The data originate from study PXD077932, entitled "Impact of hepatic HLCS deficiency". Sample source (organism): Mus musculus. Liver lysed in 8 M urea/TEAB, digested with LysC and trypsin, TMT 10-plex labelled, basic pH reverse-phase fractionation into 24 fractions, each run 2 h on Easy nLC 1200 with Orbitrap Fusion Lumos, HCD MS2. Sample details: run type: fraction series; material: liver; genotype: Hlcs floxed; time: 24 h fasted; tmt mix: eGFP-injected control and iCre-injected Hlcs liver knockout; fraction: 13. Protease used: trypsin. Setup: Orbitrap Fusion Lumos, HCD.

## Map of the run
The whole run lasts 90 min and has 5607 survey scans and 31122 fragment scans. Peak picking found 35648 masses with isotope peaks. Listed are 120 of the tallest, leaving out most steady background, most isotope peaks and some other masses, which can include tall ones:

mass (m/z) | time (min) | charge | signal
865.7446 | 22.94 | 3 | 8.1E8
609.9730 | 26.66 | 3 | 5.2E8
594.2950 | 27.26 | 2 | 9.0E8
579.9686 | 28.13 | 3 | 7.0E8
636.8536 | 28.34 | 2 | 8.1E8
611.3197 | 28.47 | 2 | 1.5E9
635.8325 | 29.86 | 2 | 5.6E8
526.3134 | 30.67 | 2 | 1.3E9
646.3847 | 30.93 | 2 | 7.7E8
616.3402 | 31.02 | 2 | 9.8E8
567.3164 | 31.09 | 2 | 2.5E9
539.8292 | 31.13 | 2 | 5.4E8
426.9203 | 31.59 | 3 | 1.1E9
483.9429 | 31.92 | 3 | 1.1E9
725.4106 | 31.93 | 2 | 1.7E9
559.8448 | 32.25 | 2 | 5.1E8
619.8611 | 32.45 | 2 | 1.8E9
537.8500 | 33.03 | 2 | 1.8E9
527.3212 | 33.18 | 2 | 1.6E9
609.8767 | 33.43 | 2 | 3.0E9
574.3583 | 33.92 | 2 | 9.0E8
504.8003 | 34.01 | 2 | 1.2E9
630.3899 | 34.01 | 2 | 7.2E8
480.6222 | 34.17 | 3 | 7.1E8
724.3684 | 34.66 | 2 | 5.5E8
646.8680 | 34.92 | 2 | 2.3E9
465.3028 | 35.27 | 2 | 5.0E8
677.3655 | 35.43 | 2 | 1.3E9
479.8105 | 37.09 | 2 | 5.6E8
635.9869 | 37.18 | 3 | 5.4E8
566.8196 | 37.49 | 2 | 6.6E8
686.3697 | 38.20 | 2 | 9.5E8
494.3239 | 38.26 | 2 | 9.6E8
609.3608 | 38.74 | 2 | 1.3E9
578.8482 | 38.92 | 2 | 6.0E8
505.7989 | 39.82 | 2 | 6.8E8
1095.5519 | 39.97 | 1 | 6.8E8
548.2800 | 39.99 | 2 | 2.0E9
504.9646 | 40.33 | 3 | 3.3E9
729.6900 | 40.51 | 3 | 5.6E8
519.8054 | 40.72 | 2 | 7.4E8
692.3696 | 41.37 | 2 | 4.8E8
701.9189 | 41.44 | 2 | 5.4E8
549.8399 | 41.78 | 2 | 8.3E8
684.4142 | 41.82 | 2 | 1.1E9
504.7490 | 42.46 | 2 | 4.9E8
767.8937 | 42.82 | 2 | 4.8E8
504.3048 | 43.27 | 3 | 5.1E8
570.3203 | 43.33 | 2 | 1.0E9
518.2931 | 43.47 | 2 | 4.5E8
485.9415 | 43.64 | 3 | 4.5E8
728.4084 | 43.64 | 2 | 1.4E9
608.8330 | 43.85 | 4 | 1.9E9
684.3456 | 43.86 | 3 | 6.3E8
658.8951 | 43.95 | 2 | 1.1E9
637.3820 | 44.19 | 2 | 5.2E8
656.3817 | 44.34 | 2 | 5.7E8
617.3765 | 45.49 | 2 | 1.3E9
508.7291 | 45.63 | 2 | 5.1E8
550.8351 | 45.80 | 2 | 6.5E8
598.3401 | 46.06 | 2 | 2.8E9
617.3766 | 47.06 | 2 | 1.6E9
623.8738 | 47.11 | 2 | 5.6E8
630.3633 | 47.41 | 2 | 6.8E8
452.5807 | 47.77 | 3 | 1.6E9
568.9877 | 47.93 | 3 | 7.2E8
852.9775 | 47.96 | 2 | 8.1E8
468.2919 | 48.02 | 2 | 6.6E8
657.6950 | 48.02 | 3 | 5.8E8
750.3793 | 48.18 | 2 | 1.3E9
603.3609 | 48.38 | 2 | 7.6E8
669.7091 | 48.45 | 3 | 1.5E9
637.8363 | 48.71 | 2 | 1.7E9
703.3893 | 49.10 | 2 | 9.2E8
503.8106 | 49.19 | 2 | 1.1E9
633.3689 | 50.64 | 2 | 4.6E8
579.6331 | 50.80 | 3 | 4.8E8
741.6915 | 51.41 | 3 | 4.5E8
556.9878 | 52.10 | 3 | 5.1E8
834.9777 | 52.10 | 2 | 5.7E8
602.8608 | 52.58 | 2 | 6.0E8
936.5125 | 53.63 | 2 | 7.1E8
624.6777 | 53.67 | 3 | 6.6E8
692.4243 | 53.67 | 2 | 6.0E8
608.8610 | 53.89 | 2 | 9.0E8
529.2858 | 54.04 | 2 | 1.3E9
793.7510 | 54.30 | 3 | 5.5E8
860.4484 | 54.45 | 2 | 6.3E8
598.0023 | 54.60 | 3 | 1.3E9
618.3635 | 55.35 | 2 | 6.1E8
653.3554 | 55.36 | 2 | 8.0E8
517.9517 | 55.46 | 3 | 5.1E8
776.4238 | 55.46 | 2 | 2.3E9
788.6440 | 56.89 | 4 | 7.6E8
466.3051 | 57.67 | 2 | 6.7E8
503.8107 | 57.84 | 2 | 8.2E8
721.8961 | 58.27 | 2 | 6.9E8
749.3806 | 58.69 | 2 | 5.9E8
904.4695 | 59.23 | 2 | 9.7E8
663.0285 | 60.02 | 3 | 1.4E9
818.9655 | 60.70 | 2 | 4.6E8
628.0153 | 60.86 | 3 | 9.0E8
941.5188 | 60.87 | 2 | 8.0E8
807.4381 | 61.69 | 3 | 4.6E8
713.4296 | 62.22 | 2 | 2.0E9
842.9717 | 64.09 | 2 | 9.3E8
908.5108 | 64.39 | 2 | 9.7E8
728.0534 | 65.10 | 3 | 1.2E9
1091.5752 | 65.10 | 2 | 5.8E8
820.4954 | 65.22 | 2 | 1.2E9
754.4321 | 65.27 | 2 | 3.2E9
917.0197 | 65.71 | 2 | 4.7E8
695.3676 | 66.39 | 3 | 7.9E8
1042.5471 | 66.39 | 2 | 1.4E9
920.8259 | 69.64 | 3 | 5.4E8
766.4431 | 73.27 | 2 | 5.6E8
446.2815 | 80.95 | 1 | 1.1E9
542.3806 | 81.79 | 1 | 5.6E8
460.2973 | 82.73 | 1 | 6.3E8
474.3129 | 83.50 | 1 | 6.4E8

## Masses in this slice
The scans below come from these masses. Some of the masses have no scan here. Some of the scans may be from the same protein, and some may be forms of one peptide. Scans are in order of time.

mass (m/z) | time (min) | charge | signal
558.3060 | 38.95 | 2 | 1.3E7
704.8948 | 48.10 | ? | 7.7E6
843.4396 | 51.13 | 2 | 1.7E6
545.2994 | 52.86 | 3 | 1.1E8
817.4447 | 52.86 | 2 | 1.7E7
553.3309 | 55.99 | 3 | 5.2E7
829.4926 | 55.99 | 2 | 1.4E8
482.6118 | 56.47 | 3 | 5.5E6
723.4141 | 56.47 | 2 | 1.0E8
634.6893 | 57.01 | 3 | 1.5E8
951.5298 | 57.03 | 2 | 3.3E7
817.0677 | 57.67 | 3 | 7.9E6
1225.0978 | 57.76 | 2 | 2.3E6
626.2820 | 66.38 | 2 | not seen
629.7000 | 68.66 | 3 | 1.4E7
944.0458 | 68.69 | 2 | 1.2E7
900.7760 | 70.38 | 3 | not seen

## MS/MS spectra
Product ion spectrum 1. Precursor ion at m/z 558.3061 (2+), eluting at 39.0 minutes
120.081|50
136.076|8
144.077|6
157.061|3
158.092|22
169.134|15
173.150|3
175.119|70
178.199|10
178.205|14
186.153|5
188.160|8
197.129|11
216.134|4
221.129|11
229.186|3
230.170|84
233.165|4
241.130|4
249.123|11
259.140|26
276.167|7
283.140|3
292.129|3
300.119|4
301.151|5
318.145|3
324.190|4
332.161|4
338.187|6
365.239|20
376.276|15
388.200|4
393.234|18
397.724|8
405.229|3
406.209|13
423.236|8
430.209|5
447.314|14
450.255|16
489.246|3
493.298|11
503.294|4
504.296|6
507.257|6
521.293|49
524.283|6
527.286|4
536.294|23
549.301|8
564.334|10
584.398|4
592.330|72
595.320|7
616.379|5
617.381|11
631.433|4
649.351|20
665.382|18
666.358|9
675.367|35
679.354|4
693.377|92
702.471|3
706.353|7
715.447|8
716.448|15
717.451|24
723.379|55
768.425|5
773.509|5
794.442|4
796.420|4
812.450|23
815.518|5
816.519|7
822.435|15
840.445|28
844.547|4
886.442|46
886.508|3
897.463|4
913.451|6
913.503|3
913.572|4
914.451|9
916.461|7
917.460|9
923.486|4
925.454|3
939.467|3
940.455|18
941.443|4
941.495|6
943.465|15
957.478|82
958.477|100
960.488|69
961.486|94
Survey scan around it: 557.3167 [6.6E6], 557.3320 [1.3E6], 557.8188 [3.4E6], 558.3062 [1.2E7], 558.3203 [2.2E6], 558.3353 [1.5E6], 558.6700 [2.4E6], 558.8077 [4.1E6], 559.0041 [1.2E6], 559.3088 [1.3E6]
Candidate sequences:
#1 [+229.1629]-YGAATFTR (prob. 99%)
What each peak is:
- y1, 175.119
- y2, 276.167
- y3, 423.236
- y4, 524.283
- y5, 595.320
- y6, 666.358
- y7, 723.379
- b1, 393.234
- b2, 450.255
- b3, 521.293
- b4, 592.330
- b5, 693.377
- b6, 840.445
- b7, 941.495
- y1-NH3, 158.092
- y2-NH3, 259.140
- y3-H2O, 405.229
- y3-NH3, 406.209
- y4-NH3, 507.257
- y7-NH3, 706.353
- b5-H2O, 675.367
- b6-H2O, 822.435
- b7-H2O, 923.486
- a1, 365.239
- a3, 493.298
- a4, 564.334
- a5, 665.382
- a6, 812.450
- a7, 913.503
- parent-H2O^2, 549.301
- internal TF-CO, 221.129
- internal TF, 249.123
- internal GAAT, 301.151
- immonium F, 120.081
- immonium Y, 136.076
- whole tag, 230.170

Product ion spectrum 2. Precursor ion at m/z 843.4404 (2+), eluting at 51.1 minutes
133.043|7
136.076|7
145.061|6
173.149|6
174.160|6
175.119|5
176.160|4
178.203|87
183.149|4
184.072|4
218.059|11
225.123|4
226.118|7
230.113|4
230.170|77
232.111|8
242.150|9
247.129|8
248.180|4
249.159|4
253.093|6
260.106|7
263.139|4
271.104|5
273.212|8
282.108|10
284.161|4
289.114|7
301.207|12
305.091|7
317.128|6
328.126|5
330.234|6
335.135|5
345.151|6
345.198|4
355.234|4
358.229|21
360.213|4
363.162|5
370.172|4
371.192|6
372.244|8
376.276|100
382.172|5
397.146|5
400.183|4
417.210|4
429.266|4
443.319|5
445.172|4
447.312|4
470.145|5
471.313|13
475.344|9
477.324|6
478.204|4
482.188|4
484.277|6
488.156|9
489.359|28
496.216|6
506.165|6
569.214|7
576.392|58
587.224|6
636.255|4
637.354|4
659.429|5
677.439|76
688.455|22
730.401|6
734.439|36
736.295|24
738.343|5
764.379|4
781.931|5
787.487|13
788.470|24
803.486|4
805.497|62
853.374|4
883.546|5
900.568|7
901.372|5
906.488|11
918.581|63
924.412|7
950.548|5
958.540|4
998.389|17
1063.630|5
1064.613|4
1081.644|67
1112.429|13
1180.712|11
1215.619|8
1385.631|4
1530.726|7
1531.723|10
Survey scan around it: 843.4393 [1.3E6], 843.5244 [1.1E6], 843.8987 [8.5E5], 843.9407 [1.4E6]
Candidate sequences:
#1 GSGSGC[+57.0215]VYLQTSLK[+229.1629] (prob. 99%)
What each peak is:
- y1, 376.276
- y2, 489.359
- y3, 576.392
- y4, 677.439
- y5, 805.497
- y6, 918.581
- y7, 1081.644
- y8, 1180.712
- b2, 145.061
- b4, 289.114
- b6, 506.165
- y4-H2O, 659.429
- y5-H2O, 787.487
- y5-NH3, 788.470
- y6-H2O, 900.568
- y7-H2O, 1063.630
- y7-NH3, 1064.613
- b3-H2O, 184.072
- b4-H2O, 271.104
- b5-H2O, 328.126
- b6-H2O, 488.156
- b7-H2O, 587.224
- internal GC[+57.0215], 218.059
- internal QT, 230.113
- internal C[+57.0215]V-CO, 232.111
- internal LQ, 242.150
- internal C[+57.0215]V, 260.106
- internal VY, 263.139
- internal SGC[+57.0215], 305.091
- internal GC[+57.0215]V, 317.128
- immonium C(cam), 133.043
- immonium Y, 136.076
- whole tag, 230.170

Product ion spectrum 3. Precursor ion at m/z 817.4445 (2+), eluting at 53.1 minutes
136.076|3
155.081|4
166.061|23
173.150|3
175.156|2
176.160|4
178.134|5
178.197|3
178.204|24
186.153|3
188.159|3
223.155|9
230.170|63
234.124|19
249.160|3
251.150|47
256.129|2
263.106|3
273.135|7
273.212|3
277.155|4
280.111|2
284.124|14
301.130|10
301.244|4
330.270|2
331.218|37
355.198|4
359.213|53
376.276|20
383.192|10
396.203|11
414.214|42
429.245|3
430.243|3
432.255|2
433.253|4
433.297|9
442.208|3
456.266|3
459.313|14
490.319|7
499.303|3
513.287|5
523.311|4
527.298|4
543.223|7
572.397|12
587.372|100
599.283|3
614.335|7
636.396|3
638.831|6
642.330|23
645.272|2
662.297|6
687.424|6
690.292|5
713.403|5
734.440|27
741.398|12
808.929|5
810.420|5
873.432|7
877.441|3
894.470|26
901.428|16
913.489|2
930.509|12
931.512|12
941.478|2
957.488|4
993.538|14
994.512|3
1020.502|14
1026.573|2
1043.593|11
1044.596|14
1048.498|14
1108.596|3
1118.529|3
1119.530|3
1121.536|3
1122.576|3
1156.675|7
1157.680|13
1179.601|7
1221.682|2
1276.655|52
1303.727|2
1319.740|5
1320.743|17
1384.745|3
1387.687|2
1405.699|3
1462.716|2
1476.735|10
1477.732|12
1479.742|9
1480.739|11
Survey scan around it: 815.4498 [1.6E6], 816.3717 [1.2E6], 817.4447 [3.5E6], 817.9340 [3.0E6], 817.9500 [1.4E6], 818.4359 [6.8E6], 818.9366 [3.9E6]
Candidate sequences:
#1 IHYLLNEDIM[+15.9949]K[+229.1629] (prob. 85%)
What each peak is:
- y1, 376.276
- y2, 523.311
- y3, 636.396
- y6, 994.512
- b2, 251.150
- b3, 414.214
- b4, 527.298
- y2-CH4SO, 459.313
- y3-CH4SO, 572.397
- y4-CH4SO, 687.424
- y6-CH4SO, 930.509
- y7-CH4SO, 1043.593
- y8-CH4SO, 1156.675
- y9-CH4SO, 1319.740
- b3-H2O, 396.203
- a2, 223.155
- a4, 499.303
- parent-NH3^2, 808.929
- immonium Y, 136.076
- whole tag, 230.170
- y6-CH4SO M+1, 931.512
- y7-CH4SO M+1, 1044.596

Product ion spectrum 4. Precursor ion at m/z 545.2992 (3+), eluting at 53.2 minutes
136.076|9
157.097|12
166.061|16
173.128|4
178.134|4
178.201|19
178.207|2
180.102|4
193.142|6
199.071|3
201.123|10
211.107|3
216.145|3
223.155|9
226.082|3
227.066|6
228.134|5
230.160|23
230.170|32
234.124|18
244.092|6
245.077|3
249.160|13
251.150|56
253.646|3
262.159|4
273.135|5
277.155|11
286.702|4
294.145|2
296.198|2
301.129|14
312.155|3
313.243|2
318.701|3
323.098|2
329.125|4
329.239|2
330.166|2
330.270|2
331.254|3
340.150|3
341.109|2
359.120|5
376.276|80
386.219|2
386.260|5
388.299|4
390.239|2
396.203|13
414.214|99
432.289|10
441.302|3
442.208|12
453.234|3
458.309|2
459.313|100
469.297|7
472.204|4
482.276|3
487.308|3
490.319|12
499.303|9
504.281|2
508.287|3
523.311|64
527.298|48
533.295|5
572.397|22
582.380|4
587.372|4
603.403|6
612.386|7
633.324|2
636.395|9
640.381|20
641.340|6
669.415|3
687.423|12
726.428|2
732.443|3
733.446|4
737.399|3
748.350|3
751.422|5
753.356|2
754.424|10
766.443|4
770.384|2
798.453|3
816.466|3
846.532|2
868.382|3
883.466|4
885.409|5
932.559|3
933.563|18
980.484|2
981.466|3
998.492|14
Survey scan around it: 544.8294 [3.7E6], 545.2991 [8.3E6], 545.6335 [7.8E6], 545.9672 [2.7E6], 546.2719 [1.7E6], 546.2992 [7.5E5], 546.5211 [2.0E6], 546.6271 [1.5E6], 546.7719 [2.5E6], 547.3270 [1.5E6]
Same neutral mass as scan 3, in a different charge state and at about the same time. Recurring here: that scan's b2, b3, b4, y1, y2 and y3.
Candidate sequences:
#1 IHYLLNEDIM[+15.9949]K[+229.1629] (prob. 99%)
What each peak is:
- y1, 376.276
- y2, 523.311
- y2^2, 262.159
- y3, 636.395
- y3^2, 318.701
- y4, 751.422
- b2, 251.150
- b3, 414.214
- b4, 527.298
- b5, 640.381
- b6, 754.424
- b7, 883.466
- b8, 998.492
- y2-CH4SO, 459.313
- y2-CH4SO^2, 230.160
- y2-NH3^2, 253.646
- y3-CH4SO, 572.397
- y3-CH4SO^2, 286.702
- y4-CH4SO, 687.423
- y5-CH4SO, 816.466
- b3-H2O, 396.203
- b6-NH3, 737.399
- b8-H2O, 980.484
- b8-NH3, 981.466
- a2, 223.155
- a3, 386.219
- a4, 499.303
- a5, 612.386
- a6, 726.428
- internal NE-H2O, 226.082
- internal ED-H2O, 227.066
- internal LN, 228.134
- internal NE, 244.092
- internal ED, 245.077
- internal YL-CO, 249.160
- internal HY-CO, 273.135
- internal YL, 277.155
- internal HY, 301.129
- internal NED-H2O, 341.109
- internal NED, 359.120
- internal YLL, 390.239
- internal LNED, 472.204
- internal YLLN, 504.281
- immonium Y, 136.076
- whole tag, 230.170

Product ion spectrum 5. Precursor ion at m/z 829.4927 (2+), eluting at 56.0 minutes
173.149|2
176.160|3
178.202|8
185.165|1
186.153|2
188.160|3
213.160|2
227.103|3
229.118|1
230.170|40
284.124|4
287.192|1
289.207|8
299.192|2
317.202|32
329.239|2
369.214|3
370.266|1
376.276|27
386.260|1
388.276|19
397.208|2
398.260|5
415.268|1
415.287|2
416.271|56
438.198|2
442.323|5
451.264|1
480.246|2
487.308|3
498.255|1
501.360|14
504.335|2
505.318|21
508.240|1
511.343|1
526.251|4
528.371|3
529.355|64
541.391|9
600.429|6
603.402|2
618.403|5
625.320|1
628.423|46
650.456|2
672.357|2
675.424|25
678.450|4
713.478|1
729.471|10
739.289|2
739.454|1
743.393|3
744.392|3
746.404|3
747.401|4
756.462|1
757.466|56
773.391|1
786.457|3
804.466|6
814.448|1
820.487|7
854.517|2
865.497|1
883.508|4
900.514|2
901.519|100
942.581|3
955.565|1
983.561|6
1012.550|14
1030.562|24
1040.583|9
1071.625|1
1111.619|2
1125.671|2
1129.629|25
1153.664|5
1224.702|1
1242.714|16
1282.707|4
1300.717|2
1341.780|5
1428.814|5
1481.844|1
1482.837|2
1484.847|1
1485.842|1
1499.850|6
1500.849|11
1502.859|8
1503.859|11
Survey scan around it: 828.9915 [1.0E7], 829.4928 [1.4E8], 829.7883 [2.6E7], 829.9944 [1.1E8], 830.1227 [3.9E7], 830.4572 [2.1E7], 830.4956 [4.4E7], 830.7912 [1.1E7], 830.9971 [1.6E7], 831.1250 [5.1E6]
Candidate sequences:
#1 [+229.1629]-SVIVEPEGIEK[+229.1629] (prob. 99%)
What each peak is:
- y1, 376.276
- y2, 505.318
- y3, 618.403
- y4, 675.424
- y5, 804.466
- y6, 901.519
- y6^2, 451.264
- y7, 1030.562
- y8, 1129.629
- y9, 1242.714
- y10, 1341.780
- b1, 317.202
- b2, 416.271
- b3, 529.355
- b4, 628.423
- b5, 757.466
- b6, 854.517
- b7, 983.561
- b8, 1040.583
- b9, 1153.664
- b10, 1282.707
- y2-H2O, 487.308
- y5-H2O, 786.457
- y6-H2O, 883.508
- y7-H2O, 1012.550
- y8-H2O, 1111.619
- y9-H2O, 1224.702
- b2-H2O, 398.260
- b3-H2O, 511.343
- b5-H2O, 739.454
- a1, 289.207
- a2, 388.276
- a3, 501.360
- a4, 600.429
- a5, 729.471
- a7, 955.565
- a9, 1125.671
- parent-H2O^2, 820.487
- internal VI-CO, 185.165
- internal VI, 213.160
- internal EP, 227.103
- internal VE, 229.118
- internal PEG, 284.124
- internal PEGI, 397.208
- internal PEGIE, 526.251
- whole tag, 230.170
Another precursor seems to contribute: [+229.1629]-VLVHPPQDGEDEPELVQK[+229.1629]/3 at m/z 829.79, with b2 442.323, y2 504.335, b3 541.391, y3 603.402, b4 678.450, y6 942.581, y7 1071.625

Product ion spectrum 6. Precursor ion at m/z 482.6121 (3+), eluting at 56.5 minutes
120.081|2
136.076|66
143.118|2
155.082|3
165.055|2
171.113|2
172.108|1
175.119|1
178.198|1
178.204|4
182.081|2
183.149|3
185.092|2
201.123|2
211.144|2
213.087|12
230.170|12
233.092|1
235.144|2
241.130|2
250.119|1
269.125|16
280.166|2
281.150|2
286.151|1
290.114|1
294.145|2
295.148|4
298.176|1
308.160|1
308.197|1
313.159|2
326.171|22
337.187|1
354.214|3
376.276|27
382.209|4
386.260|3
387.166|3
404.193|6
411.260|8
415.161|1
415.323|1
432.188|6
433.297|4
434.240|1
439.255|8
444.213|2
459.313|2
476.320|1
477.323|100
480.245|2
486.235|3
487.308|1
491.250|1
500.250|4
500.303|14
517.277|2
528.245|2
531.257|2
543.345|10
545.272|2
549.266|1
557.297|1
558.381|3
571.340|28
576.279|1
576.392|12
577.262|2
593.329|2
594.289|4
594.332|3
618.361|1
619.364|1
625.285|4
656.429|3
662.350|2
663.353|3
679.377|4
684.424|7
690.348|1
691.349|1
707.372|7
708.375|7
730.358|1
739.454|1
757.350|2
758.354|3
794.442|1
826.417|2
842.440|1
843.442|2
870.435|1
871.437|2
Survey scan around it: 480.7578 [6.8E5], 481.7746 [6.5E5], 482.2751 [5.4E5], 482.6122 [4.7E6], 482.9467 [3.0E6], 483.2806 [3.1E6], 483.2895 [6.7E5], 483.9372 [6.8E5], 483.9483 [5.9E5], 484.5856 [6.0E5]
Candidate sequences:
#1 LPDLPGNYVTK[+229.1629] (prob. 99%)
What each peak is:
- y1, 376.276
- y2, 477.323
- y3, 576.392
- y4, 739.454
- b2, 211.144
- b3, 326.171
- b4, 439.255
- b6, 593.329
- b7, 707.372
- b8, 870.435
- y2-H2O, 459.313
- y3-H2O, 558.381
- b3-H2O, 308.160
- b7-NH3, 690.348
- a2, 183.149
- a3, 298.176
- a4, 411.260
- a7, 679.377
- a8, 842.440
- internal PG, 155.082
- internal PD-CO, 185.092
- internal VT, 201.123
- internal PD, 213.087
- internal PGN, 269.125
- internal LPGN, 382.209
- internal PGNY, 432.188
- internal PDLPG, 480.245
- internal PGNYV, 531.257
- internal PDLPGN, 594.289
- immonium Y, 136.076
- whole tag, 230.170

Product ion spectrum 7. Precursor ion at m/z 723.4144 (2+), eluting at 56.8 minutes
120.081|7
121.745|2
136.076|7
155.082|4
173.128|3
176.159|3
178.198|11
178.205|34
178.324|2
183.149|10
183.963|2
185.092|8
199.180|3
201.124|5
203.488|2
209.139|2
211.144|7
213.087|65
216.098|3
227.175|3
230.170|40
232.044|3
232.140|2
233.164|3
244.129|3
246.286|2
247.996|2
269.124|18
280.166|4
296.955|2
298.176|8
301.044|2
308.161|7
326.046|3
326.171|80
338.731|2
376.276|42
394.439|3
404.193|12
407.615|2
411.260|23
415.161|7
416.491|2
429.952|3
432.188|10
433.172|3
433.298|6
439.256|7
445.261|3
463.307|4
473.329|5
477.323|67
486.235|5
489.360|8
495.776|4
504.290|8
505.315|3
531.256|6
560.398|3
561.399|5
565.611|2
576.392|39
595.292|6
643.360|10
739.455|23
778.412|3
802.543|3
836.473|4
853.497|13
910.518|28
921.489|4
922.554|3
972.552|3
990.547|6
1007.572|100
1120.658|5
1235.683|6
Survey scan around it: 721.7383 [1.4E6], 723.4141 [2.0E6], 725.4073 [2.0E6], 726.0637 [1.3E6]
The same neutral mass as scan 6, in a different charge state and at about the same time. Recurring here: that scan's b2, b3, b4, y1, y2, y3 and y4.
Candidate sequences:
#1 LPDLPGNYVTK[+229.1629] (prob. 99%)
What each peak is:
- y1, 376.276
- y2, 477.323
- y3, 576.392
- y4, 739.455
- y5, 853.497
- y6, 910.518
- y7, 1007.572
- y7^2, 504.290
- y8, 1120.658
- y9, 1235.683
- b2, 211.144
- b3, 326.171
- b4, 439.256
- y5-NH3, 836.473
- y7-NH3, 990.547
- y7-NH3^2, 495.776
- b3-H2O, 308.161
- a2, 183.149
- a3, 298.176
- a4, 411.260
- internal PG, 155.082
- internal VT-CO, 173.128
- internal PD-CO, 185.092
- internal VT, 201.124
- internal PD, 213.087
- internal PGN, 269.124
- internal PGNY, 432.188
- internal PGNYV, 531.256
- immonium Y, 136.076
- whole tag, 230.170

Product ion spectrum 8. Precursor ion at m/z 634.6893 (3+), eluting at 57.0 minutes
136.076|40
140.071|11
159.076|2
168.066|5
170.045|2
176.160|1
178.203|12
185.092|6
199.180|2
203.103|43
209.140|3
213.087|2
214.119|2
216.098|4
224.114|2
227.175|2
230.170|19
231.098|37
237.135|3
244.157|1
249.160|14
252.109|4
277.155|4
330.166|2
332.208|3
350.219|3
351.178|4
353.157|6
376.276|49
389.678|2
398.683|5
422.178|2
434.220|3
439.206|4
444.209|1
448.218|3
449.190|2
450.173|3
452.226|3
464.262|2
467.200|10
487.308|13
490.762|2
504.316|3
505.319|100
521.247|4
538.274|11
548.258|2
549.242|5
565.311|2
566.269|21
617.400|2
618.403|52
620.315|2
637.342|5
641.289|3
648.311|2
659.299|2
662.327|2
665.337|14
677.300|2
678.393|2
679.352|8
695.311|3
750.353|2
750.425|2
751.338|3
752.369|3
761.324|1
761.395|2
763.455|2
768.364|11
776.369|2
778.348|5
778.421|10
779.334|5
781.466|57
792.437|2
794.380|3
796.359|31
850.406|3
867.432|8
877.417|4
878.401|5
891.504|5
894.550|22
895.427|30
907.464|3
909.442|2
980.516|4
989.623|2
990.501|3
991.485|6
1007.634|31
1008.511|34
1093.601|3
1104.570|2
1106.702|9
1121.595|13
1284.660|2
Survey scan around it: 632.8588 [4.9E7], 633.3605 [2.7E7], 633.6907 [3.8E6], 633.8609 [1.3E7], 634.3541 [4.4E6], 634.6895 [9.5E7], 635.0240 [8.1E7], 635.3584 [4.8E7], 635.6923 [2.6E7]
Candidate sequences:
#1 TEVNTNHVLIYIEK[+229.1629] (prob. 99%)
What each peak is:
- y1, 376.276
- y2, 505.319
- y3, 618.403
- y4, 781.466
- y5, 894.550
- y6, 1007.634
- y6^2, 504.316
- y7, 1106.702
- b2, 231.098
- b3, 330.166
- b4, 444.209
- b6, 659.299
- b7, 796.359
- b7^2, 398.683
- b8, 895.427
- b8^2, 448.218
- b9, 1008.511
- b10, 1121.595
- b11, 1284.660
- y2-H2O, 487.308
- y2-H2O^2, 244.157
- y4-H2O, 763.455
- y6-H2O, 989.623
- b2-H2O, 213.087
- b6-H2O, 641.289
- b7-H2O, 778.348
- b7-NH3, 779.334
- b7-H2O^2, 389.678
- b8-H2O, 877.417
- b8-NH3, 878.401
- b9-H2O, 990.501
- b9-NH3, 991.485
- b10-NH3, 1104.570
- a2, 203.103
- a7, 768.364
- a8, 867.432
- a9, 980.516
- a10, 1093.601
- internal LI-CO, 199.180
- internal HV-CO, 209.140
- internal VN, 214.119
- internal NT, 216.098
- internal NH-CO, 224.114
- internal LI, 227.175
- internal HV, 237.135
- internal IY-CO, 249.160
- internal NH, 252.109
- internal IY, 277.155
- internal HVL, 350.219
- internal NHV, 351.178
- internal TNH, 353.157
- internal TNHV, 452.226
- internal NHVL, 464.262
- internal NTNH, 467.200
- immonium Y, 136.076
- whole tag, 230.170

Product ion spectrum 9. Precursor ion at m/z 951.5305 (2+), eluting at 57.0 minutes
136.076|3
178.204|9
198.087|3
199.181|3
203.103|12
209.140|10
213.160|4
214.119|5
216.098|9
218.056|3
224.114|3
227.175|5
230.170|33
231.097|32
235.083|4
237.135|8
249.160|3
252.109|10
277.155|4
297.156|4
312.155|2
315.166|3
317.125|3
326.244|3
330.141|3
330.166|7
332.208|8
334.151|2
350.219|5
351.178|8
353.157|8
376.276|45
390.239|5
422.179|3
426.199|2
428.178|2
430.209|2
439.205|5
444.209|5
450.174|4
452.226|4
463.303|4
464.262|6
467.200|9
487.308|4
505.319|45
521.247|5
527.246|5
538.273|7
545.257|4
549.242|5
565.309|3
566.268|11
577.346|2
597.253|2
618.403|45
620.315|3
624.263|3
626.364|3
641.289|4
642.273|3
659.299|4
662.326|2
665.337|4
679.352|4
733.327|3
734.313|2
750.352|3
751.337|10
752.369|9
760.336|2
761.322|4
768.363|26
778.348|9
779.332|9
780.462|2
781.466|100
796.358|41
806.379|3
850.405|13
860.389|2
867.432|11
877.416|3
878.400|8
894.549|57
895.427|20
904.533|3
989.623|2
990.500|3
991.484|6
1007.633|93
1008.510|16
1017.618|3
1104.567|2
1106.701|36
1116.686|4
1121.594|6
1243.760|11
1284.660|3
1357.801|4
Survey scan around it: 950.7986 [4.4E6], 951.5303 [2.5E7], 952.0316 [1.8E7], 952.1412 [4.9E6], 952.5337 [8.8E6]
The same neutral mass as scan 8, at another charge and at about the same time. The peaks in common include that scan's b11, y1, y2, y3, y4, y5, y6 and y7.
Candidate sequences:
#1 TEVNTNHVLIYIEK[+229.1629] (prob. 99%)
What each peak is:
- y1, 376.276
- y2, 505.319
- y3, 618.403
- y4, 781.466
- y5, 894.549
- y6, 1007.633
- y7, 1106.701
- y8, 1243.760
- y9, 1357.801
- b2, 231.097
- b3, 330.166
- b4, 444.209
- b5, 545.257
- b6, 659.299
- b7, 796.358
- b8, 895.427
- b9, 1008.510
- b10, 1121.594
- b11, 1284.660
- y2-H2O, 487.308
- y6-H2O, 989.623
- b3-H2O, 312.155
- b4-H2O, 426.199
- b5-H2O, 527.246
- b6-H2O, 641.289
- b6-NH3, 642.273
- b7-H2O, 778.348
- b7-NH3, 779.332
- b8-H2O, 877.416
- b8-NH3, 878.400
- b9-H2O, 990.500
- b9-NH3, 991.484
- b10-NH3, 1104.567
- a2, 203.103
- a7, 768.363
- a8, 867.432
- internal NT-H2O, 198.087
- internal LI-CO, 199.181
- internal HV-CO, 209.140
- internal VL, 213.160
- internal VN, 214.119
- internal NT, 216.098
- internal NH-CO, 224.114
- internal LI, 227.175
- internal HV, 237.135
- internal IY-CO, 249.160
- internal NH, 252.109
- internal IY, 277.155
- internal VNT-H2O, 297.156
- internal VNT, 315.166
- internal VLI, 326.244
- internal NTN, 330.141
- internal HVL, 350.219
- internal NHV, 351.178
- internal TNH, 353.157
- internal LIY, 390.239
- internal TNHV, 452.226
- internal HVLI, 463.303
- internal NHVL, 464.262
- internal NTNH, 467.200
- immonium Y, 136.076
- whole tag, 230.170

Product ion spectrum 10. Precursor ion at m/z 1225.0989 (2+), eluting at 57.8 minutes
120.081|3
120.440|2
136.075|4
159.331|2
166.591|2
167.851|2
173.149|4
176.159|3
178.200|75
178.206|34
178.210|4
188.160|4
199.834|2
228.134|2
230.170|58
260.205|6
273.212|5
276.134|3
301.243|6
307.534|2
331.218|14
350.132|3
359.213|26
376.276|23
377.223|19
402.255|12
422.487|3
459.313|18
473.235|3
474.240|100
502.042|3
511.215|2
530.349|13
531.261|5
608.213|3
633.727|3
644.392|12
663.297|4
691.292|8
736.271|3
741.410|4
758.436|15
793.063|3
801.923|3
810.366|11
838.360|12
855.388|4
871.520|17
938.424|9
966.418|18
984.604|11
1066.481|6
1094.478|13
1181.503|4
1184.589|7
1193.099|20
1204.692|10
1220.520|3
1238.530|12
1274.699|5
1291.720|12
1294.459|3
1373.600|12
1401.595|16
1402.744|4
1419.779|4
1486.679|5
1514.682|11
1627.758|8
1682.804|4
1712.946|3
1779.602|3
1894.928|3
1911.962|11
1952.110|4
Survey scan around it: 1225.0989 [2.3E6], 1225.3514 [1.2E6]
Candidate sequences:
#1 [+229.1629]-EN[+0.9840]GC[+57.0215]FQQSGYLLNNAM[+15.9949]K[+229.1629] (prob. 99%)
What each peak is:
- y1, 376.276
- b1, 359.213
- b2, 474.240
- b3, 531.261
- b4, 691.292
- b5, 838.360
- b6, 966.418
- b7, 1094.478
- b8, 1181.503
- b9, 1238.530
- b10, 1401.595
- b11, 1514.682
- b12, 1627.758
- y2-CH4SO, 459.313
- y3-CH4SO, 530.349
- y4-CH4SO, 644.392
- y5-CH4SO, 758.436
- y6-CH4SO, 871.520
- y7-CH4SO, 984.604
- y9-CH4SO, 1204.692
- y10-CH4SO, 1291.720
- y11-CH4SO, 1419.779
- y15-CH4SO, 1911.962
- b9-H2O, 1220.520
- a1, 331.218
- a4, 663.297
- a5, 810.366
- a6, 938.424
- a7, 1066.481
- a10, 1373.600
- a11, 1486.679
- parent-CH4SO^2, 1193.099
- immonium F, 120.081
- immonium Y, 136.075
- whole tag, 230.170

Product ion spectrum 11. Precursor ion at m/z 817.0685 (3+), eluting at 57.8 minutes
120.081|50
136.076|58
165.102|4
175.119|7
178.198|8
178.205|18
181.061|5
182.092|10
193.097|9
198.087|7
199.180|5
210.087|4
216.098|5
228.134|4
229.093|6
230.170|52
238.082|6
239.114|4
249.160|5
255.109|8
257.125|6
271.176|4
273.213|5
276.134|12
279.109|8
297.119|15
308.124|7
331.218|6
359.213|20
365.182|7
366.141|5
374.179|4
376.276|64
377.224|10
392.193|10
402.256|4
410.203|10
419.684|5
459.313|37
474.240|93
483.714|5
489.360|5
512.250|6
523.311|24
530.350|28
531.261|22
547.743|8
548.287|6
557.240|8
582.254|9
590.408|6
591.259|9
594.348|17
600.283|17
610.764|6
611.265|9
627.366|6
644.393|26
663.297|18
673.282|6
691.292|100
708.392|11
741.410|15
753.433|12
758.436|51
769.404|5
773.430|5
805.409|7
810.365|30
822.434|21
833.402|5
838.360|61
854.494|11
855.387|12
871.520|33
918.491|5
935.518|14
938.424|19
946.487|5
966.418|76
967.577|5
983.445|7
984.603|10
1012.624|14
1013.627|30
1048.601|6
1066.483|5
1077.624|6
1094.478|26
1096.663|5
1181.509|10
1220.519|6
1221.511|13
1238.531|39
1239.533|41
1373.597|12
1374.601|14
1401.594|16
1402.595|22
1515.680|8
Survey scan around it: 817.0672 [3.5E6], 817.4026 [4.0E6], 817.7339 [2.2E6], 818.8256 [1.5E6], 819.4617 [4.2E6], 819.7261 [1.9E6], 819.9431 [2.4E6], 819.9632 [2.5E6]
The same neutral mass as scan 10, in a different charge state and at about the same time. Recurring here: scan 10's b4, b5, b6, b7, b8, b9, b10 and y1.
Candidate sequences:
#1 [+229.1629]-EN[+0.9840]GC[+57.0215]FQQSGYLLNNAM[+15.9949]K[+229.1629] (prob. 99%)
What each peak is:
- y1, 376.276
- y2, 523.311
- y3, 594.348
- y4, 708.392
- y5, 822.434
- y6, 935.518
- y7, 1048.601
- b1, 359.213
- b2, 474.240
- b3, 531.261
- b4, 691.292
- b5, 838.360
- b6, 966.418
- b7, 1094.478
- b8, 1181.509
- b9, 1238.531
- b10, 1401.594
- y2-CH4SO, 459.313
- y3-CH4SO, 530.350
- y4-CH4SO, 644.393
- y5-CH4SO, 758.436
- y5-NH3, 805.409
- y6-CH4SO, 871.520
- y6-NH3, 918.491
- y7-CH4SO, 984.603
- b4-H2O, 673.282
- b9-H2O, 1220.519
- b9-NH3, 1221.511
- a1, 331.218
- a4, 663.297
- a5, 810.365
- a6, 938.424
- a7, 1066.483
- a10, 1373.597
- internal QS-H2O, 198.087
- internal QS, 216.098
- internal LN, 228.134
- internal NN, 229.093
- internal QQ, 257.125
- internal FQ, 276.134
- internal SGY, 308.124
- immonium F, 120.081
- immonium Y, 136.076
- whole tag, 230.170
- b9 M+1, 1239.533
- a10 M+1, 1374.601
- b10 M+1, 1402.595

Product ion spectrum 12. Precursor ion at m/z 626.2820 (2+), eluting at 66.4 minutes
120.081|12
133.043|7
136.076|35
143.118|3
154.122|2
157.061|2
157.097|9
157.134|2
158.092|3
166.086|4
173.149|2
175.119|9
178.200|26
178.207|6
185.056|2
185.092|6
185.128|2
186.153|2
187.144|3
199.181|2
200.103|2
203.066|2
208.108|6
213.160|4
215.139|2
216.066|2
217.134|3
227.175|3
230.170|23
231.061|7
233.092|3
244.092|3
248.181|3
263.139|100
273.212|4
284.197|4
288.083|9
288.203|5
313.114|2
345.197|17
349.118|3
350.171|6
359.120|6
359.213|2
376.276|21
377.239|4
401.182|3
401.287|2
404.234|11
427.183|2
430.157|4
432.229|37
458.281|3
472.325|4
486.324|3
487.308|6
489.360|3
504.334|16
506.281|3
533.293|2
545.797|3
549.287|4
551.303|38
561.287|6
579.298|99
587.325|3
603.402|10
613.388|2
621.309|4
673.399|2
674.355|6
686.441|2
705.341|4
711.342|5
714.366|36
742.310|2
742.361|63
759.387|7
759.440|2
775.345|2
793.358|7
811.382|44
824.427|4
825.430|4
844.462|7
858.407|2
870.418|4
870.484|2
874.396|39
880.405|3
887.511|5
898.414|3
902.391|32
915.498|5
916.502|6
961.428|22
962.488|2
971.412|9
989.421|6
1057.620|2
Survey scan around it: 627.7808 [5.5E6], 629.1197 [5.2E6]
Candidate sequences:
#1 [+229.1629]-DSFYC[+57.0215]SPF (prob. 99%)
What each peak is:
- y1, 166.086
- y2, 263.139
- y3, 350.171
- b1, 345.197
- b2, 432.229
- b3, 579.298
- b4, 742.361
- b5, 902.391
- b6, 989.421
- b3-H2O, 561.287
- b6-H2O, 971.412
- a2, 404.234
- a3, 551.303
- a4, 714.366
- a5, 874.396
- a6, 961.428
- internal SP-CO, 157.097
- internal SP, 185.092
- immonium F, 120.081
- immonium C(cam), 133.043
- immonium Y, 136.076
- whole tag, 230.170

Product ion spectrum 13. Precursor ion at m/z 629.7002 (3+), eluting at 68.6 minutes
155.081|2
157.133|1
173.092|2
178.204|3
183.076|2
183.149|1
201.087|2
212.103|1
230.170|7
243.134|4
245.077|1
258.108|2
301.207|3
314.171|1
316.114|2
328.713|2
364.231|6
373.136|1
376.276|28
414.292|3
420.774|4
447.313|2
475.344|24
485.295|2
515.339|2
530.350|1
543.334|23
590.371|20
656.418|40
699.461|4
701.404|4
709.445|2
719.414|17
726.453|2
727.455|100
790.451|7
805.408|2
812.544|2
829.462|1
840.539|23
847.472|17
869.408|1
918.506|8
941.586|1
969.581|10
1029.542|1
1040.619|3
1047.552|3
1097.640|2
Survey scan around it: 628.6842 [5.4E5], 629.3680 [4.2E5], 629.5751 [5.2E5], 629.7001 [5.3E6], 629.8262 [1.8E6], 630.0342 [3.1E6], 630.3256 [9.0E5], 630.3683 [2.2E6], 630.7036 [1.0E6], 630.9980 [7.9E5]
Candidate sequences:
#1 [+229.1629]-ALELAIEAGAEDVK[+229.1629] (prob. 99%)
What each peak is:
- y1, 376.276
- y2, 475.344
- y3, 590.371
- y4, 719.414
- y5, 790.451
- y6, 847.472
- y7, 918.506
- y8, 1047.552
- b1, 301.207
- b2, 414.292
- b3, 543.334
- b4, 656.418
- b5, 727.455
- b6, 840.539
- b7, 969.581
- b8, 1040.619
- b9, 1097.640
- y4-H2O, 701.404
- y6-H2O, 829.462
- y8-H2O, 1029.542
- b5-H2O, 709.445
- a3, 515.339
- a5, 699.461
- a6, 812.544
- a7, 941.586
- internal EA-CO, 173.092
- internal EA-H2O, 183.076
- internal EA, 201.087
- internal LE, 243.134
- internal ED, 245.077
- internal EAG, 258.108
- internal ELA, 314.171
- internal AED, 316.114
- internal GAED, 373.136
- whole tag, 230.170

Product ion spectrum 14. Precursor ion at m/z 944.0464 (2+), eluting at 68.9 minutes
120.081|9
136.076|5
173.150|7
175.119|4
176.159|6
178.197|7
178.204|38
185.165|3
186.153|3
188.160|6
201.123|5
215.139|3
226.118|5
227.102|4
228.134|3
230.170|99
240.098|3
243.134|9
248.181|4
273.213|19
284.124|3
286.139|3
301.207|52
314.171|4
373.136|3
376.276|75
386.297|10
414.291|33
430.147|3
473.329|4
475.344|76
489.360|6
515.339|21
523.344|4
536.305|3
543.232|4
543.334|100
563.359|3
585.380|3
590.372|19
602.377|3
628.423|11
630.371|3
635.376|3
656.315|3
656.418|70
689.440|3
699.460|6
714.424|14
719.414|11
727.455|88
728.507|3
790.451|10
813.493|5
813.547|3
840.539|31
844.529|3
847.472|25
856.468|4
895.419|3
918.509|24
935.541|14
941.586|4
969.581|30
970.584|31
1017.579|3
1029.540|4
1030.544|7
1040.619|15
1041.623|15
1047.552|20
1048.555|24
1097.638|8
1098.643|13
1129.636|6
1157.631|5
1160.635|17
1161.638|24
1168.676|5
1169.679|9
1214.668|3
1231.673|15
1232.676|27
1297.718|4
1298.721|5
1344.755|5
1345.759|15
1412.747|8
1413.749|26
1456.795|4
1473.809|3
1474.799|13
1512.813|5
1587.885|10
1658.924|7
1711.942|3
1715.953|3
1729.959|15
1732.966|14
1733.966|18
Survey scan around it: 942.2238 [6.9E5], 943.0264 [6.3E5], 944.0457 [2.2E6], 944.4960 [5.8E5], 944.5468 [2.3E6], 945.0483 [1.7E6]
Same neutral mass as scan 13, in a different charge state and at about the same time. Recurring here: that scan's y1, y2, y3, y4, y5, y6, y7 and y8.
Candidate sequences:
#1 [+229.1629]-ALELAIEAGAEDVK[+229.1629] (prob. 99%)
What each peak is:
- y1, 376.276
- y2, 475.344
- y3, 590.372
- y4, 719.414
- y5, 790.451
- y6, 847.472
- y7, 918.509
- y8, 1047.552
- y9, 1160.635
- y10, 1231.673
- y11, 1344.755
- y12, 1473.809
- b1, 301.207
- b2, 414.291
- b3, 543.334
- b4, 656.418
- b5, 727.455
- b6, 840.539
- b7, 969.581
- b8, 1040.619
- b9, 1097.638
- b10, 1168.676
- b11, 1297.718
- b12, 1412.747
- y8-H2O, 1029.540
- a1, 273.213
- a2, 386.297
- a3, 515.339
- a4, 628.423
- a5, 699.460
- a7, 941.586
- parent-NH3^2, 935.541
- internal LE-CO, 215.139
- internal LE, 243.134
- internal ELA, 314.171
- internal GAED, 373.136
- whole tag, 230.170
- b7 M+1, 970.584
- b8 M+1, 1041.623
- y8 M+1, 1048.555
- b11 M+1, 1298.721

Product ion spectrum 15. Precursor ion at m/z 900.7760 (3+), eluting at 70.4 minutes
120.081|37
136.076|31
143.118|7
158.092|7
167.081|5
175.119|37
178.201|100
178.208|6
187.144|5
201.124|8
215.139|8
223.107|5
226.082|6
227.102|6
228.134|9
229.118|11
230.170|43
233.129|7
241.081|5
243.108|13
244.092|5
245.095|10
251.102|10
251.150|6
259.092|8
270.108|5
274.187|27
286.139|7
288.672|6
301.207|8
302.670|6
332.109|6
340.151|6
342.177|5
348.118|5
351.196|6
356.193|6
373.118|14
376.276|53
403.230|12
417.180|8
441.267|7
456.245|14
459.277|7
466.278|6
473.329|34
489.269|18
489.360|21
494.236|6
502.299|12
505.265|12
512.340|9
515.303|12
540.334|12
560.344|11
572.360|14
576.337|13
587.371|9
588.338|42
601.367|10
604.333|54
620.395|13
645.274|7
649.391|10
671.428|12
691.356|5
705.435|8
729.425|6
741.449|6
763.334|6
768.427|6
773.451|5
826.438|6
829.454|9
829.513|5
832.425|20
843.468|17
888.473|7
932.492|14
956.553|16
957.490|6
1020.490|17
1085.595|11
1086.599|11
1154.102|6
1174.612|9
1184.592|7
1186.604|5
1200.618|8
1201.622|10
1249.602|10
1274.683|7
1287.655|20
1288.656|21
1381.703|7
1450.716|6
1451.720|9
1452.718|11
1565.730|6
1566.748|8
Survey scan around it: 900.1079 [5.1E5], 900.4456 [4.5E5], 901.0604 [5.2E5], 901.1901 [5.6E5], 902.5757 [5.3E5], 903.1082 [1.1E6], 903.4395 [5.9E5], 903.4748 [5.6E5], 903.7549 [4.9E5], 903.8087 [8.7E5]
Candidate sequences:
#1 [+229.1629]-AM[+15.9949]GVPMMGLDYSDEINQVVEVR picked at isotope +2 (prob. 80%)
#2 [+229.1629]-AMGVPM[+15.9949]MGLDYSDEINQVVEVR picked at isotope +2 (prob. 15%)
The site of the modification is ambiguous.
What each peak is, assuming the first:
- y1, 175.119
- y2, 274.187
- y3, 403.230
- y4, 502.299
- y5, 601.367
- y6, 729.425
- y7, 843.468
- y8, 956.553
- y9, 1085.595
- y10, 1200.618
- y11, 1287.655
- y12, 1450.716
- b1, 301.207
- b3, 505.265
- b4, 604.333
- b6, 832.425
- b8, 1020.490
- y1-NH3, 158.092
- y7-NH3, 826.438
- b3-CH4SO, 441.267
- b4-CH4SO, 540.334
- b6-CH4SO, 768.427
- a4, 576.337
- internal GLD, 286.139
- internal SDE, 332.109
- internal NQV, 342.177
- internal INQ, 356.193
- internal MGLD, 417.180
- internal QVVE, 456.245
- internal PMMGLD, 645.274
- immonium Y, 136.076
- whole tag, 230.170
- y9 M+1, 1086.599
- y10 M+1, 1201.622
- y11 M+1, 1288.656
- y12 M+1, 1451.720
- y12 M+2, 1452.718

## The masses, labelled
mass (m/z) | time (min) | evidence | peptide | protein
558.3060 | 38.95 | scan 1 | [+229.1629]-YGAATFTR | Pzp (or a close relative)
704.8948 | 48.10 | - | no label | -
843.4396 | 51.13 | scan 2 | GSGSGC[+57.0215]VYLQTSLK[+229.1629] | Pzp
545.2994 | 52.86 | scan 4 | IHYLLNEDIM[+15.9949]K[+229.1629] | Pzp
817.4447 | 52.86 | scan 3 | IHYLLNEDIM[+15.9949]K[+229.1629] | Pzp
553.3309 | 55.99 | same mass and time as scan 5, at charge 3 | [+229.1629]-SVIVEPEGIEK[+229.1629] | Pzp
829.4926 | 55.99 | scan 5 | [+229.1629]-SVIVEPEGIEK[+229.1629] | Pzp
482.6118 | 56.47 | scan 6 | LPDLPGNYVTK[+229.1629] | Pzp
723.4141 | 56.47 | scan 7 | LPDLPGNYVTK[+229.1629] | Pzp
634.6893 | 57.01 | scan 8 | TEVNTNHVLIYIEK[+229.1629] | Pzp
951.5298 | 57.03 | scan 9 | TEVNTNHVLIYIEK[+229.1629] | Pzp
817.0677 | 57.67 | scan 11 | [+229.1629]-EN[+0.9840]GC[+57.0215]FQQSGYLLNNAM[+15.9949]K[+229.1629] | Pzp
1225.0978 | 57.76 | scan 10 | [+229.1629]-EN[+0.9840]GC[+57.0215]FQQSGYLLNNAM[+15.9949]K[+229.1629] | Pzp
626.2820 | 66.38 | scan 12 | [+229.1629]-DSFYC[+57.0215]SPF | Pzp
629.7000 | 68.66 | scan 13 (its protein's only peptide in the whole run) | [+229.1629]-ALELAIEAGAEDVK[+229.1629] | Taco1 (rests on one peptide)
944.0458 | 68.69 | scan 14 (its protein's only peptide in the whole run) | [+229.1629]-ALELAIEAGAEDVK[+229.1629] | Taco1 (rests on one peptide)
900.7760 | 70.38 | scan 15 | [+229.1629]-AM[+15.9949]GVPMMGLDYSDEINQVVEVR picked at isotope +2 (site uncertain) | Pzp

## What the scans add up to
- Scans 1, 2, 3, 4, 5, 6, 7, 8, 9, 10, 11, 12 and 15: 9 peptides of Pregnancy zone protein (Pzp, Q61838). These scans cover residues 82-89, 477-487, 719-740, 914-924, 1089-1105, 1282-1289, 1323-1347 and 1427-1440 of its 1495 residues. 1 of the peptides could also come from a close relative.